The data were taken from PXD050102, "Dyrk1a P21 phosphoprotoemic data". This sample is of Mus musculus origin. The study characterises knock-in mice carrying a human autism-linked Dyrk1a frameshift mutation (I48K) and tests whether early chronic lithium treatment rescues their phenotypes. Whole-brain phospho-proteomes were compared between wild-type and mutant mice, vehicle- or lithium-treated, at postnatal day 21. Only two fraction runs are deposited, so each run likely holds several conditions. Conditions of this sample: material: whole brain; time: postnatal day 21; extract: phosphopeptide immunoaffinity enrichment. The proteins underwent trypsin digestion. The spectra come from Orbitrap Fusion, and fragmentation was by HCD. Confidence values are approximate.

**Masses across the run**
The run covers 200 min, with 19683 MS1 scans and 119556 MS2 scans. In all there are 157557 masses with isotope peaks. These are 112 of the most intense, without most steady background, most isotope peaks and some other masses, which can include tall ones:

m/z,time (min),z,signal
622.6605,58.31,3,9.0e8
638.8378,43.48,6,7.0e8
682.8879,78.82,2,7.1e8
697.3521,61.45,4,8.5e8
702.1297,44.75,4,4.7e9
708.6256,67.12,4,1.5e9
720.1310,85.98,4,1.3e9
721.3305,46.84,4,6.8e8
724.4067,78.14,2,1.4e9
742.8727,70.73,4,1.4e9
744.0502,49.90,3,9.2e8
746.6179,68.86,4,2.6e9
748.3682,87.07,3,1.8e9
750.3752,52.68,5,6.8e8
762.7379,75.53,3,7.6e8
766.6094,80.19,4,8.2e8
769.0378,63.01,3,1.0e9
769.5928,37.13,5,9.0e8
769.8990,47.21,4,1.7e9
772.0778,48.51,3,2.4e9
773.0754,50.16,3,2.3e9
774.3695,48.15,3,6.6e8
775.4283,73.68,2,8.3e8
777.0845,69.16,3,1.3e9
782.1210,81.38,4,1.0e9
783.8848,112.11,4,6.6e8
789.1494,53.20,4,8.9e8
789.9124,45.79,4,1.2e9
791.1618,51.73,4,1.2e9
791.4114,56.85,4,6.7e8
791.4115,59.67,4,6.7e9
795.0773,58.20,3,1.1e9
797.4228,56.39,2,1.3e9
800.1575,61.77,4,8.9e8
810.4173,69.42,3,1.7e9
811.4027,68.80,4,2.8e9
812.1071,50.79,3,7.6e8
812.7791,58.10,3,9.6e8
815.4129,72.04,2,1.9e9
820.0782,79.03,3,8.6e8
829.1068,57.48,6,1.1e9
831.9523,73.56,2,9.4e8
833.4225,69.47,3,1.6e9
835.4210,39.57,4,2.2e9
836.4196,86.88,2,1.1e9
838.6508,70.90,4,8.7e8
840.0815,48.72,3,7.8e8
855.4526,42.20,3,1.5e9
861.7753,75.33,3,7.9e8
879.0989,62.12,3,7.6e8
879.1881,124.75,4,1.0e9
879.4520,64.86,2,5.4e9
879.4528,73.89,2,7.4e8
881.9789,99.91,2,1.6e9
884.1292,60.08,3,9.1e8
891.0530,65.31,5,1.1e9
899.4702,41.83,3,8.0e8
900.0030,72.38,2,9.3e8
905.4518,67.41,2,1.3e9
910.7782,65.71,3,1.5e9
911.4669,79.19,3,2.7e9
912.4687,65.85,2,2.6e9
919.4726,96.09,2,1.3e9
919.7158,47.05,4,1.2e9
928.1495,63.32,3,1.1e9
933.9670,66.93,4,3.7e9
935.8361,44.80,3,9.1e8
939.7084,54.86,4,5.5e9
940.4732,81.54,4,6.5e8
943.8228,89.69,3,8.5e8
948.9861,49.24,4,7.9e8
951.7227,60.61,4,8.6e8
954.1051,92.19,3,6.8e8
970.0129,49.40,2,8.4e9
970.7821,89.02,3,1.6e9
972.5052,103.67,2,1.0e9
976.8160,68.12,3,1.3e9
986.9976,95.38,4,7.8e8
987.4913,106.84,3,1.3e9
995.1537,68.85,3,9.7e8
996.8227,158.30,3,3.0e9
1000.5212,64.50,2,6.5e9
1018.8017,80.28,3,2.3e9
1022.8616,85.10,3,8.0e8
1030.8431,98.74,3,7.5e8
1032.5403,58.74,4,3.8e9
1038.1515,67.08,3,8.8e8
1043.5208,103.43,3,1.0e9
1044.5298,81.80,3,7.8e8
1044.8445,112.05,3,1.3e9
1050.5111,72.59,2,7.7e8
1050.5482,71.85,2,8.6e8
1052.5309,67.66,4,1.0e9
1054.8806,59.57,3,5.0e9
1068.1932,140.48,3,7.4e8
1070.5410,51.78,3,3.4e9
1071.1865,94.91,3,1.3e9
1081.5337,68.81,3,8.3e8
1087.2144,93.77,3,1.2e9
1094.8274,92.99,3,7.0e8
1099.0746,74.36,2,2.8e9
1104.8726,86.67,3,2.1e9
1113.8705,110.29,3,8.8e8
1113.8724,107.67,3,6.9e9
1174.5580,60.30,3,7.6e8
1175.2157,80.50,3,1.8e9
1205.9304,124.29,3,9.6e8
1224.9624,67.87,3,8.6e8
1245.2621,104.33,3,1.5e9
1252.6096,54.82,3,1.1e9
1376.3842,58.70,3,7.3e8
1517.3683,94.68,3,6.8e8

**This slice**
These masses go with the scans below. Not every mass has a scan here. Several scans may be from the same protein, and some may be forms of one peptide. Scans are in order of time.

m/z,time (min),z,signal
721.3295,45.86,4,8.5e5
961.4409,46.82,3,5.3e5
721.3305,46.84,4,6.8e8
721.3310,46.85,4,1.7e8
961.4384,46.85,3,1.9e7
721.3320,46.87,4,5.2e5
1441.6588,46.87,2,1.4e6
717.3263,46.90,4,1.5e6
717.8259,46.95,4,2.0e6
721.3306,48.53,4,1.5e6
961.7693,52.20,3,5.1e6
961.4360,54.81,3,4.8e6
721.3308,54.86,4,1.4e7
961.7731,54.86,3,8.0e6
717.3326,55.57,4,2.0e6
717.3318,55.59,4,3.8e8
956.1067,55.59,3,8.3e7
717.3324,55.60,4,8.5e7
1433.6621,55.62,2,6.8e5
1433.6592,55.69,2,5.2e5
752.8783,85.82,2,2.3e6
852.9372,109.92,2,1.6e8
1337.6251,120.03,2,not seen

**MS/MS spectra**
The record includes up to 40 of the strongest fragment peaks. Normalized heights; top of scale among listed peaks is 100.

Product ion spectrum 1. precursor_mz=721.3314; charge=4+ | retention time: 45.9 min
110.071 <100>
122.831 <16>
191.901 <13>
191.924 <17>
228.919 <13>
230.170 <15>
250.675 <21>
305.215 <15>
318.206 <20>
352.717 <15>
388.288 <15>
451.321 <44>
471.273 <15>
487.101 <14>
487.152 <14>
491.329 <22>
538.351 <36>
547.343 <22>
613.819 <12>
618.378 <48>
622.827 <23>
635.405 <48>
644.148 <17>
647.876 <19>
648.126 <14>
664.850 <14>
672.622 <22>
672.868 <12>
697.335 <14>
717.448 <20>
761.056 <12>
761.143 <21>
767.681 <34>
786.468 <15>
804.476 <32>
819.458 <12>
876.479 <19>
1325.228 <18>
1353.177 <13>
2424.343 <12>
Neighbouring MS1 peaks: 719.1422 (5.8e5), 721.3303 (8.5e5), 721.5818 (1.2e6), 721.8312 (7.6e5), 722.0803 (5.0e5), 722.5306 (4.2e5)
Rank 1: (tmtpro)-LEAVSHTSDM(ox)HC(cam)GYGDS(ph)PSK(tmtpro) [99%]
Fragment ions:
y1+: 451.321
y2+: 538.351
y3+: 635.405
y3++: 318.206
b2+: 547.343
b3+: 618.378
b4+: 717.448
b5+: 804.476
b6++: 471.273
b9++: 622.827
y4-H3PO4++: 352.717
y5-H3PO4+: 819.458
y6-H3PO4+: 876.479
y10-H3PO4++: 697.335
b5-H2O+: 786.468
b9-H2O++: 613.819
Imm-H: 110.071
tag ion: 305.215

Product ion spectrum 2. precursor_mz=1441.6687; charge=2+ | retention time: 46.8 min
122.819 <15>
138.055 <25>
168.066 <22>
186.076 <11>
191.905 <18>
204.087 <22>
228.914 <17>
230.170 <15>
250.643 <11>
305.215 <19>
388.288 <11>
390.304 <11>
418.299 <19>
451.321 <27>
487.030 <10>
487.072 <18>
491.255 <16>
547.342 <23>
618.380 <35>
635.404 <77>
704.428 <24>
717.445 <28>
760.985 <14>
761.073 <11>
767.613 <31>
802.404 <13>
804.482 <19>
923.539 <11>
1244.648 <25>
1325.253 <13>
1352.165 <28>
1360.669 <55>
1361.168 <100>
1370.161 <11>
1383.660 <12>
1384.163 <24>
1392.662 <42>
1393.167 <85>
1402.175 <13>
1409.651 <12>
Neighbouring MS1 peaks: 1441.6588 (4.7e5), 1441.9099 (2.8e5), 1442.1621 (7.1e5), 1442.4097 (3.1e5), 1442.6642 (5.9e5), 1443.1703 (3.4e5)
The same neutral mass as scan 1, in a different charge state. Shared peaks include scan 1's b2+, b3+, b4+, b5+, y1+ and y3+.
Rank 1: (tmtpro)-LEAVSHTSDM(ox)HC(cam)GYGDS(ph)PSK(tmtpro) [90%]
Fragment ions:
y1+: 451.321
y3+: 635.404
y4+: 802.404
b1+: 418.299
b2+: 547.342
b3+: 618.380
b4+: 717.445
b5+: 804.482
b9+: 1244.648
y4-H3PO4+: 704.428
a1+: 390.304
precursor-H3PO4++: 1392.662
precursor-CH4SO++: 1409.651
tag ion: 305.215
precursor-H3PO4++ isotope: 1393.167

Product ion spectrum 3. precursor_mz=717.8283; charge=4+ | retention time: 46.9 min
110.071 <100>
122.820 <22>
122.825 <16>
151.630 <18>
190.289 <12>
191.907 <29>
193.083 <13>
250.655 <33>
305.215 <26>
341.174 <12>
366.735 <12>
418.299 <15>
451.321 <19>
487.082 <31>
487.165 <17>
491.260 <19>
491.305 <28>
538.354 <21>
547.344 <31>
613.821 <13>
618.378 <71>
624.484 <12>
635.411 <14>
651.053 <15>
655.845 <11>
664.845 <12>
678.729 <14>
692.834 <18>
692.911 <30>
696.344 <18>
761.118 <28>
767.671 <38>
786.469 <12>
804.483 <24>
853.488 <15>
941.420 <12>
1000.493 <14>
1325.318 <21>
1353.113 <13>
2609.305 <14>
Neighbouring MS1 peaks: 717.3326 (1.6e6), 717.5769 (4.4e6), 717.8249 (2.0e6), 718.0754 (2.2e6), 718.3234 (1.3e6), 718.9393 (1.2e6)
Rank 1: (tmtpro)-LEAVSHTS(ph)DMHC(cam)GYGDSPSK(tmtpro) via the M+2 peak [40%] / (tmtpro)-LEAVSHT(ph)SDMHC(cam)GYGDSPSK(tmtpro) via the M+2 peak [25%] / (tmtpro)-LEAVSHTSDMHC(cam)GYGDS(ph)PSK(tmtpro) via the M+2 peak [20%]
Fragment ions (top candidate):
y1+: 451.321
y2+: 538.354
y3+: 635.411
b1+: 418.299
b2+: 547.344
b3+: 618.378
b5+: 804.483
b5-H2O+: 786.469
b9-H3PO4++: 613.821
precursor-H3PO4++++: 692.834
Imm-H: 110.071
tag ion: 305.215

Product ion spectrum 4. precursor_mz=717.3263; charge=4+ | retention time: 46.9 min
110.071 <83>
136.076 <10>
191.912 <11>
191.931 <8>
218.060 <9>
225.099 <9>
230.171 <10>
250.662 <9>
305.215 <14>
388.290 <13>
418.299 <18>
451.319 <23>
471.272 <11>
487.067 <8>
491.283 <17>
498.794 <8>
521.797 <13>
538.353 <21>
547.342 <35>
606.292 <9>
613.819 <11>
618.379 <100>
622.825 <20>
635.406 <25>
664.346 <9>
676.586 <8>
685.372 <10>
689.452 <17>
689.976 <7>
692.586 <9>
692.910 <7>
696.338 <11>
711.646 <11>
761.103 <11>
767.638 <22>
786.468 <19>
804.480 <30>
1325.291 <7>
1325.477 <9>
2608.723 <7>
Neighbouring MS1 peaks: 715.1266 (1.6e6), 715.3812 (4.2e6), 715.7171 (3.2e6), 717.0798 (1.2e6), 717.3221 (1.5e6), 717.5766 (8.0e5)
Compared with scan 1, the neutral mass is about 16.02 Da lighter. Shared peaks include scan 1's b2+, b3+, b5+, b6++, b9++, y1+, y2+ and y3+.
Rank 1: (tmtpro)-LEAVSHTSDMHC(cam)GYGDS(ph)PSK(tmtpro) [75%] / (tmtpro)-LEAVSHTSDMHC(cam)GY(ph)GDSPSK(tmtpro) [5%]
Fragment ions (top candidate):
y1+: 451.319
y2+: 538.353
y3+: 635.406
b1+: 418.299
b2+: 547.342
b3+: 618.379
b5+: 804.480
b6++: 471.272
b7++: 521.797
b9++: 622.825
b5-H2O+: 786.468
b9-H2O++: 613.819
internal-C(cam)G: 218.060
internal-SH: 225.099
Imm-H: 110.071
Imm-Y: 136.076
tag ion: 305.215

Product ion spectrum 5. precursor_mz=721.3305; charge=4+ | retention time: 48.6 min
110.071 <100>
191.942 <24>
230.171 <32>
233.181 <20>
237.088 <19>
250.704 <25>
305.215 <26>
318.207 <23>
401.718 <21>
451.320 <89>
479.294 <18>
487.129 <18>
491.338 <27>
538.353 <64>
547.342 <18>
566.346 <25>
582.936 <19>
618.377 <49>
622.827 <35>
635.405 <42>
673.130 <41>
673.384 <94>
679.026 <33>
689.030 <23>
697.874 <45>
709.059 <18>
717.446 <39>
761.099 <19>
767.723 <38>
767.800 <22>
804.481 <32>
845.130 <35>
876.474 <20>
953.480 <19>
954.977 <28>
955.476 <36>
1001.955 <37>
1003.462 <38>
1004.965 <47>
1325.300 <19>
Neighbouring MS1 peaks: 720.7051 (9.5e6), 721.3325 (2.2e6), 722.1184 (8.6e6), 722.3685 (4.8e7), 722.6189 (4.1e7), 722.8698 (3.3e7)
Same precursor as scan 1, but 3 min later. The peaks in common include scan 1's b3+, b4+, b5+, b9++, y1+, y2+, y3+ and y3++.
Rank 1: (tmtpro)-LEAVSHTSDM(ox)HC(cam)GYGDS(ph)PSK(tmtpro) [85%] / (tmtpro)-LEAVSHTSDM(ox)HC(cam)GY(ph)GDSPSK(tmtpro) [5%]
Fragment ions (top candidate):
y1+: 451.320
y2+: 538.353
y3+: 635.405
y3++: 318.207
b2+: 547.342
b3+: 618.377
b4+: 717.446
b5+: 804.481
b9++: 622.827
y6-H3PO4+: 876.474
Imm-H: 110.071
tag ion: 305.215

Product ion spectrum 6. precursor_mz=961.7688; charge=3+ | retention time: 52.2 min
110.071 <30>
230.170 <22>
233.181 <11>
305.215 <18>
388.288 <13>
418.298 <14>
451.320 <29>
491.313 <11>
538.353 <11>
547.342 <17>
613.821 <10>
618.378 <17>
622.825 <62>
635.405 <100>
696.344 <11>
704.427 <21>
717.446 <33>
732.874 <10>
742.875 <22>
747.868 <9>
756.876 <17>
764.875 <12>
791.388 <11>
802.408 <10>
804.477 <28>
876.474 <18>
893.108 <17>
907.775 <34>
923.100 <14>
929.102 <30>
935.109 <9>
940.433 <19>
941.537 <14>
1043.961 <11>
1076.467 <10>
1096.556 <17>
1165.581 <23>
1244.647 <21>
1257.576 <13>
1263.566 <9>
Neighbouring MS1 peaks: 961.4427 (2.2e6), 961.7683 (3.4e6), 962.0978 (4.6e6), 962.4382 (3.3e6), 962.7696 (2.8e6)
Rank 1: (tmtpro)-LEAVSHTSDM(ox)HC(cam)GYGDS(ph)PSK(tmtpro) via the M+1 peak [99%]
Fragment ions:
y1+: 451.320
y2+: 538.353
y3+: 635.405
y4+: 802.408
b1+: 418.298
b2+: 547.342
b3+: 618.378
b4+: 717.446
b5+: 804.477
b6+: 941.537
b9+: 1244.647
b9++: 622.825
b10++: 696.344
b11++: 764.875
y4-H3PO4+: 704.427
y6-H3PO4+: 876.474
y8-H3PO4+: 1096.556
b9-H2O++: 613.821
Imm-H: 110.071
tag ion: 305.215

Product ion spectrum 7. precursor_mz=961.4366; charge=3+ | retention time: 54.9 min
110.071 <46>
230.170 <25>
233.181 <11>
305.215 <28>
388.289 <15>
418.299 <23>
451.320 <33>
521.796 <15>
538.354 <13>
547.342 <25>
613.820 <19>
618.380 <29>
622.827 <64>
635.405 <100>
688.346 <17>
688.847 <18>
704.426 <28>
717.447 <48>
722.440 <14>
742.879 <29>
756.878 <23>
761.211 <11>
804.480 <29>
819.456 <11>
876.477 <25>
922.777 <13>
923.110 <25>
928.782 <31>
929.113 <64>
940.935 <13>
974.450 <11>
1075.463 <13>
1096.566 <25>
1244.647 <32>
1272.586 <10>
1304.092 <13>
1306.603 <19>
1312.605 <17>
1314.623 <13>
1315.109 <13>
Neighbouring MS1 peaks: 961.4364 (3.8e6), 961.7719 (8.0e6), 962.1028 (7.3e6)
Same neutral mass as scan 5, in a different charge state, but 6 min later. The peaks in common include that scan's b2+, b3+, b4+, b5+, b9++, y1+, y2+ and y3+.
Rank 1: (tmtpro)-LEAVSHTSDM(ox)HC(cam)GYGDS(ph)PSK(tmtpro) [99%]
Fragment ions:
y1+: 451.320
y2+: 538.354
y3+: 635.405
y6+: 974.450
b1+: 418.299
b2+: 547.342
b3+: 618.380
b4+: 717.447
b5+: 804.480
b7++: 521.796
b9+: 1244.647
b9++: 622.827
y4-H3PO4+: 704.426
y5-H3PO4+: 819.456
y6-H3PO4+: 876.477
y8-H3PO4+: 1096.566
b9-H2O++: 613.820
b17-H3PO4++: 1075.463
precursor-H3PO4+++: 928.782
Imm-H: 110.071
tag ion: 305.215
precursor-H3PO4+++ isotope: 929.113

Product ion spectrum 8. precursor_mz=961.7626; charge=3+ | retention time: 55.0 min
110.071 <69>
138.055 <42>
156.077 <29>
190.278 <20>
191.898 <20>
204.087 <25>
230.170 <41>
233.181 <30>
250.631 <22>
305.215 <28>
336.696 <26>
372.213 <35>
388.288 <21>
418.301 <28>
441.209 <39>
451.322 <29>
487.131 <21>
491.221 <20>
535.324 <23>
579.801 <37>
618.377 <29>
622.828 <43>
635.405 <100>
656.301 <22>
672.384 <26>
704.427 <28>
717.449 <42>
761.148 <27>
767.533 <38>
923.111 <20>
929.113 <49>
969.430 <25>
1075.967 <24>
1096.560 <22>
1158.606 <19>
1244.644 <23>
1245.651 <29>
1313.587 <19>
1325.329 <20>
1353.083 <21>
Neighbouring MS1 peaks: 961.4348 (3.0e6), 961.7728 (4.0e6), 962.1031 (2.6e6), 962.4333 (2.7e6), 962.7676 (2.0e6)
Rank 1: (tmtpro)-LEAVSHTSDM(ox)HC(cam)GYGDS(ph)PSK(tmtpro) via the M+1 peak [65%]
Fragment ions:
y1+: 451.322
y3+: 635.405
b1+: 418.301
b3+: 618.377
b4+: 717.449
b9+: 1244.644
b9++: 622.828
y4-H3PO4+: 704.427
y8-H3PO4+: 1096.560
Imm-H: 110.071
tag ion: 305.215
b9+ isotope: 1245.651

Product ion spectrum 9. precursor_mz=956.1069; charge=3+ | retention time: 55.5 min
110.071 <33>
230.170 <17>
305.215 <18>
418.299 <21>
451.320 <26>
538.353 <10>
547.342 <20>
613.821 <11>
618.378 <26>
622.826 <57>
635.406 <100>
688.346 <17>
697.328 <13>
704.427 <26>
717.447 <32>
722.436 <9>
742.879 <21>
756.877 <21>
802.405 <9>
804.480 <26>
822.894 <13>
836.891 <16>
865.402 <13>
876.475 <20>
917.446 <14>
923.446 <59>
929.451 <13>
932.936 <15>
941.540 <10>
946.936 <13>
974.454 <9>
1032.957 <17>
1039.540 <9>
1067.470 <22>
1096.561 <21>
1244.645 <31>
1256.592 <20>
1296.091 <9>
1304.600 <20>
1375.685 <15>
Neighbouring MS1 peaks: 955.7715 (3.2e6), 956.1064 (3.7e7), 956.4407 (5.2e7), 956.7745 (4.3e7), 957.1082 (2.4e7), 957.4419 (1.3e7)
Against scan 7, the neutral mass is about 15.99 Da lighter. Shared peaks include that scan's b4+, b5+, b9+, b9++, y1+, y2+, y3+ and y6+.
Rank 1: (tmtpro)-LEAVSHTSDMHC(cam)GYGDS(ph)PSK(tmtpro) [99%]
Fragment ions:
y1+: 451.320
y2+: 538.353
y3+: 635.406
y4+: 802.405
y6+: 974.454
b1+: 418.299
b2+: 547.342
b3+: 618.378
b4+: 717.447
b5+: 804.480
b6+: 941.540
b9+: 1244.645
b9++: 622.826
b10+: 1375.685
b10++: 688.346
b11++: 756.877
b12++: 836.891
b13++: 865.402
b14++: 946.936
b16++: 1032.957
y4-H3PO4+: 704.427
y6-H3PO4+: 876.475
y7-H3PO4+: 1039.540
y8-H3PO4+: 1096.561
y9-H3PO4+: 1256.592
y10-H3PO4++: 697.328
b9-H2O++: 613.821
b17-H3PO4++: 1067.470
precursor-H3PO4+++: 923.446
Imm-H: 110.071
tag ion: 305.215

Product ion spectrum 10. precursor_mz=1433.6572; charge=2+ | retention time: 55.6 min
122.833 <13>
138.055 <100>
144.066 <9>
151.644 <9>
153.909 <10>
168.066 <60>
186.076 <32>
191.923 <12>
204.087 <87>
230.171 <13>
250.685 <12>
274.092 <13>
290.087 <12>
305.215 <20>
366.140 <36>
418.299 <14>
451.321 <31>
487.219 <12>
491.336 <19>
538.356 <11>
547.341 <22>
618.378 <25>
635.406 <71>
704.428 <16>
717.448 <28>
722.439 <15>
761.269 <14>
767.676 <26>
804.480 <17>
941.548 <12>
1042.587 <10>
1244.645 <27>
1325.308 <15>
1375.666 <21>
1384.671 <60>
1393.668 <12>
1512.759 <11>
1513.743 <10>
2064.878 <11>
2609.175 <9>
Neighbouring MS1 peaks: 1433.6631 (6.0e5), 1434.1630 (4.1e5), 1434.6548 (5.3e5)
Same neutral mass as scan 9, in a different charge state and at about the same time. The peaks in common include scan 9's b3+, b4+, b5+, b6+, b9+, y1+, y2+ and y3+.
Rank 1: (tmtpro)-LEAVSHTSDMHC(cam)GYGDS(ph)PSK(tmtpro) [98%]
Fragment ions:
y1+: 451.321
y2+: 538.356
y3+: 635.406
b1+: 418.299
b2+: 547.341
b3+: 618.378
b4+: 717.448
b5+: 804.480
b6+: 941.548
b7+: 1042.587
b9+: 1244.645
b11+: 1512.759
y4-H3PO4+: 704.428
precursor-H3PO4++: 1384.671
tag ion: 305.215

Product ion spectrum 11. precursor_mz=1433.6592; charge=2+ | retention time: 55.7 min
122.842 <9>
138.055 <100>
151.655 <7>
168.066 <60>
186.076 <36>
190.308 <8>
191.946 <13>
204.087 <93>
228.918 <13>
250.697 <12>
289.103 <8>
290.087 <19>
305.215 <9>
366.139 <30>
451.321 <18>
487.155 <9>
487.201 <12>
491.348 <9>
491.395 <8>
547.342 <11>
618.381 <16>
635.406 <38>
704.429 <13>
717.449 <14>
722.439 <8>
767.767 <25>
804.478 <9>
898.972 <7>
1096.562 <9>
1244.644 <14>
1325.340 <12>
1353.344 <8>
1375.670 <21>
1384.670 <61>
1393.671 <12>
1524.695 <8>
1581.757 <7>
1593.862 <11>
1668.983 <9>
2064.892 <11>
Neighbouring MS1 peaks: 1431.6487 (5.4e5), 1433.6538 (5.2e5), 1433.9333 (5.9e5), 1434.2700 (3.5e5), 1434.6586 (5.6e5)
Same precursor as scan 10 and at about the same time. Shared peaks include scan 10's b2+, b3+, b4+, b5+, b9+, y1+ and y3+.
Rank 1: (tmtpro)-LEAVSHTSDMHC(cam)GYGDS(ph)PSK(tmtpro) [99%]
Fragment ions:
y1+: 451.321
y3+: 635.406
b2+: 547.342
b3+: 618.381
b4+: 717.449
b5+: 804.478
b9+: 1244.644
b10+: 1375.670
b16+: 2064.892
y4-H3PO4+: 704.429
y8-H3PO4+: 1096.562
y10-H3PO4+: 1393.671
y11-H3PO4+: 1524.695
precursor-H3PO4++: 1384.670
tag ion: 305.215

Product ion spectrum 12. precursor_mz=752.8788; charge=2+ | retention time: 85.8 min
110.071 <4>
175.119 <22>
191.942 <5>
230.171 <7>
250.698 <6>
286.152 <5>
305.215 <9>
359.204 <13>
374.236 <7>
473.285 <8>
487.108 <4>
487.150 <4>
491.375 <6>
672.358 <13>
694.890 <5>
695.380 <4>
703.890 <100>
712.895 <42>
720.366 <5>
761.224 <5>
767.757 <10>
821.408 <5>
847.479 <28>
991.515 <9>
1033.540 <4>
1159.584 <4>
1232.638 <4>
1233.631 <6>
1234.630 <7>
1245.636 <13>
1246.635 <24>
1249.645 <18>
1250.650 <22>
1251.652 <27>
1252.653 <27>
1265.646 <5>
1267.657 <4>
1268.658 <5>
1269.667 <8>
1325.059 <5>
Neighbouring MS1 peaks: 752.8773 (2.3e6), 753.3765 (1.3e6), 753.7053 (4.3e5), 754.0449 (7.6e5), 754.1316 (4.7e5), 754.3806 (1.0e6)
Rank 1: (tmtpro)-S(ph)ADNFIGIQR [99%]
Fragment ions:
y1+: 175.119
y4+: 473.285
y7+: 847.479
y9+: 1033.540
y2-NH3+: 286.152
b5-H3PO4+: 821.408
b7-H3PO4+: 991.515
b9-H3PO4+: 1232.638
precursor-H3PO4++: 703.890
tag ion: 305.215
b9-H3PO4+ isotope: 1233.631
b9-H3PO4+ 2nd isotope: 1234.630

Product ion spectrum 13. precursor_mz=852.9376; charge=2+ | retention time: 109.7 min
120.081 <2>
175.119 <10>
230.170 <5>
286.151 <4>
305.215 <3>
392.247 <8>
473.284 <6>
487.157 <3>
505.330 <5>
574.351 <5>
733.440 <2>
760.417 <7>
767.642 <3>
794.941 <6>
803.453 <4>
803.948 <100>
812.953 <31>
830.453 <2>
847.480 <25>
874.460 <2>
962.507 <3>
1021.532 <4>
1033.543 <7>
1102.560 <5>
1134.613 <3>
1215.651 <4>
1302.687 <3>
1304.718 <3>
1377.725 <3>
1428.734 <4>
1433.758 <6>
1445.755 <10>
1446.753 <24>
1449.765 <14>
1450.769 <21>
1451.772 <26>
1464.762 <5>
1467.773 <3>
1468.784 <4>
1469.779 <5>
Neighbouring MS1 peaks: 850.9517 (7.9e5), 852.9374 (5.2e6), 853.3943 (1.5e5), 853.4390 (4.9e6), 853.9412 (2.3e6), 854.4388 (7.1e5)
Against scan 12, the neutral mass is about 200.12 Da heavier. Recurring here: scan 12's y1+, y4+, y7+ and y9+.
Rank 1: (tmtpro)-SLS(ph)ADNFIGIQR [99%]
Fragment ions:
y1+: 175.119
y4+: 473.284
y6+: 733.440
y7+: 847.480
y8+: 962.507
y9+: 1033.543
b1+: 392.247
b2+: 505.330
y2-NH3+: 286.151
y7-NH3+: 830.453
y10-H3PO4+: 1102.560
y11-H3PO4+: 1215.651
b3-H3PO4+: 574.351
b5-H3PO4+: 760.417
b6-H3PO4+: 874.460
b7-H3PO4+: 1021.532
b8-H3PO4+: 1134.613
b10-H3PO4+: 1304.718
precursor-H3PO4++: 803.948
Imm-F: 120.081
tag ion: 305.215

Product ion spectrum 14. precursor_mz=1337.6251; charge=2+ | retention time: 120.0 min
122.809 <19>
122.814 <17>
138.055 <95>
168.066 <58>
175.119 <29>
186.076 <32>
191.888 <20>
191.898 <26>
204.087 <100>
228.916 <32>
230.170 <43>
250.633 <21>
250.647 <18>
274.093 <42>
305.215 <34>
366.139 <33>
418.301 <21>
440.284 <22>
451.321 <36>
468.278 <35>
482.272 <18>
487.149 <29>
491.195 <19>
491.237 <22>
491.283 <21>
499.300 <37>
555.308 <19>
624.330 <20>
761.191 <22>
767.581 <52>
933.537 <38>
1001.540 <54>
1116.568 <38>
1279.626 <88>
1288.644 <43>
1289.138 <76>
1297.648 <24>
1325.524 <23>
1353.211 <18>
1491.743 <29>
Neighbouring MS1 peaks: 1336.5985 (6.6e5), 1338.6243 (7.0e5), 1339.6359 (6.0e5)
Rank 1: (tmtpro)-YSS(ph)C(cam)STIFLDDSTVSQPNLR [55%] / (tmtpro)-YSSC(cam)S(ph)TIFLDDSTVSQPNLR [25%] / (tmtpro)-YSSC(cam)ST(ph)IFLDDSTVSQPNLR [10%]
Fragment ions (top candidate):
y1+: 175.119
y4+: 499.300
y9+: 1001.540
y10+: 1116.568
y13+: 1491.743
b1+: 468.278
b2+: 555.308
y4-NH3+: 482.272
b3-H3PO4+: 624.330
a1+: 440.284
precursor-H3PO4++: 1288.644
tag ion: 305.215
precursor-H3PO4++ isotope: 1289.138

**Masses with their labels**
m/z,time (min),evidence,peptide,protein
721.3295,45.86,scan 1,(tmtpro)-LEAVSHTSDM(ox)HC(cam)GYGDS(ph)PSK(tmtpro),Cap1
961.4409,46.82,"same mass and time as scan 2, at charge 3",(tmtpro)-LEAVSHTSDM(ox)HC(cam)GYGDS(ph)PSK(tmtpro),Cap1
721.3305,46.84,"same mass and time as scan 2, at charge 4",(tmtpro)-LEAVSHTSDM(ox)HC(cam)GYGDS(ph)PSK(tmtpro),Cap1
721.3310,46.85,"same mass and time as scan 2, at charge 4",(tmtpro)-LEAVSHTSDM(ox)HC(cam)GYGDS(ph)PSK(tmtpro),Cap1
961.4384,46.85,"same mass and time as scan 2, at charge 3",(tmtpro)-LEAVSHTSDM(ox)HC(cam)GYGDS(ph)PSK(tmtpro),Cap1
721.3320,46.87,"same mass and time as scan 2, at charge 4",(tmtpro)-LEAVSHTSDM(ox)HC(cam)GYGDS(ph)PSK(tmtpro),Cap1
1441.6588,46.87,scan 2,(tmtpro)-LEAVSHTSDM(ox)HC(cam)GYGDS(ph)PSK(tmtpro),Cap1
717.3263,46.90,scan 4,(tmtpro)-LEAVSHTSDMHC(cam)GYGDS(ph)PSK(tmtpro) (site uncertain),Cap1
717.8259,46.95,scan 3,(tmtpro)-LEAVSHTS(ph)DMHC(cam)GYGDSPSK(tmtpro) via the M+2 peak (site uncertain),Cap1
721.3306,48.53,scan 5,(tmtpro)-LEAVSHTSDM(ox)HC(cam)GYGDS(ph)PSK(tmtpro) (site uncertain),Cap1
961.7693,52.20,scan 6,(tmtpro)-LEAVSHTSDM(ox)HC(cam)GYGDS(ph)PSK(tmtpro) via the M+1 peak,Cap1
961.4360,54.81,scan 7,(tmtpro)-LEAVSHTSDM(ox)HC(cam)GYGDS(ph)PSK(tmtpro),Cap1
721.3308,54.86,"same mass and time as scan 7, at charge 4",(tmtpro)-LEAVSHTSDM(ox)HC(cam)GYGDS(ph)PSK(tmtpro),Cap1
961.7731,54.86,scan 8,(tmtpro)-LEAVSHTSDM(ox)HC(cam)GYGDS(ph)PSK(tmtpro) via the M+1 peak (uncertain),"Cap1, if the peptide is right"
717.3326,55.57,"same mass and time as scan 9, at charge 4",(tmtpro)-LEAVSHTSDMHC(cam)GYGDS(ph)PSK(tmtpro),Cap1
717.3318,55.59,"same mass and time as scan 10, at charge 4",(tmtpro)-LEAVSHTSDMHC(cam)GYGDS(ph)PSK(tmtpro),Cap1
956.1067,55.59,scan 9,(tmtpro)-LEAVSHTSDMHC(cam)GYGDS(ph)PSK(tmtpro),Cap1
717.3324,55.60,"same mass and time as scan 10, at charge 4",(tmtpro)-LEAVSHTSDMHC(cam)GYGDS(ph)PSK(tmtpro),Cap1
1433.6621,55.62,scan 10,(tmtpro)-LEAVSHTSDMHC(cam)GYGDS(ph)PSK(tmtpro),Cap1
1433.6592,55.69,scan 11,(tmtpro)-LEAVSHTSDMHC(cam)GYGDS(ph)PSK(tmtpro),Cap1
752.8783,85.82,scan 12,(tmtpro)-S(ph)ADNFIGIQR,Ccnyl1
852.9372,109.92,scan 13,(tmtpro)-SLS(ph)ADNFIGIQR,Ccnyl1
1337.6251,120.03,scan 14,(tmtpro)-YSS(ph)C(cam)STIFLDDSTVSQPNLR (site uncertain),Ccnyl1

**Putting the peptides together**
- Scans 12, 13 and 14: 3 peptides of Cyclin-Y-like protein 1 (Ccnyl1, D3YUJ3). These scans cover residues 126-145 and 350-361 of its 367 residues.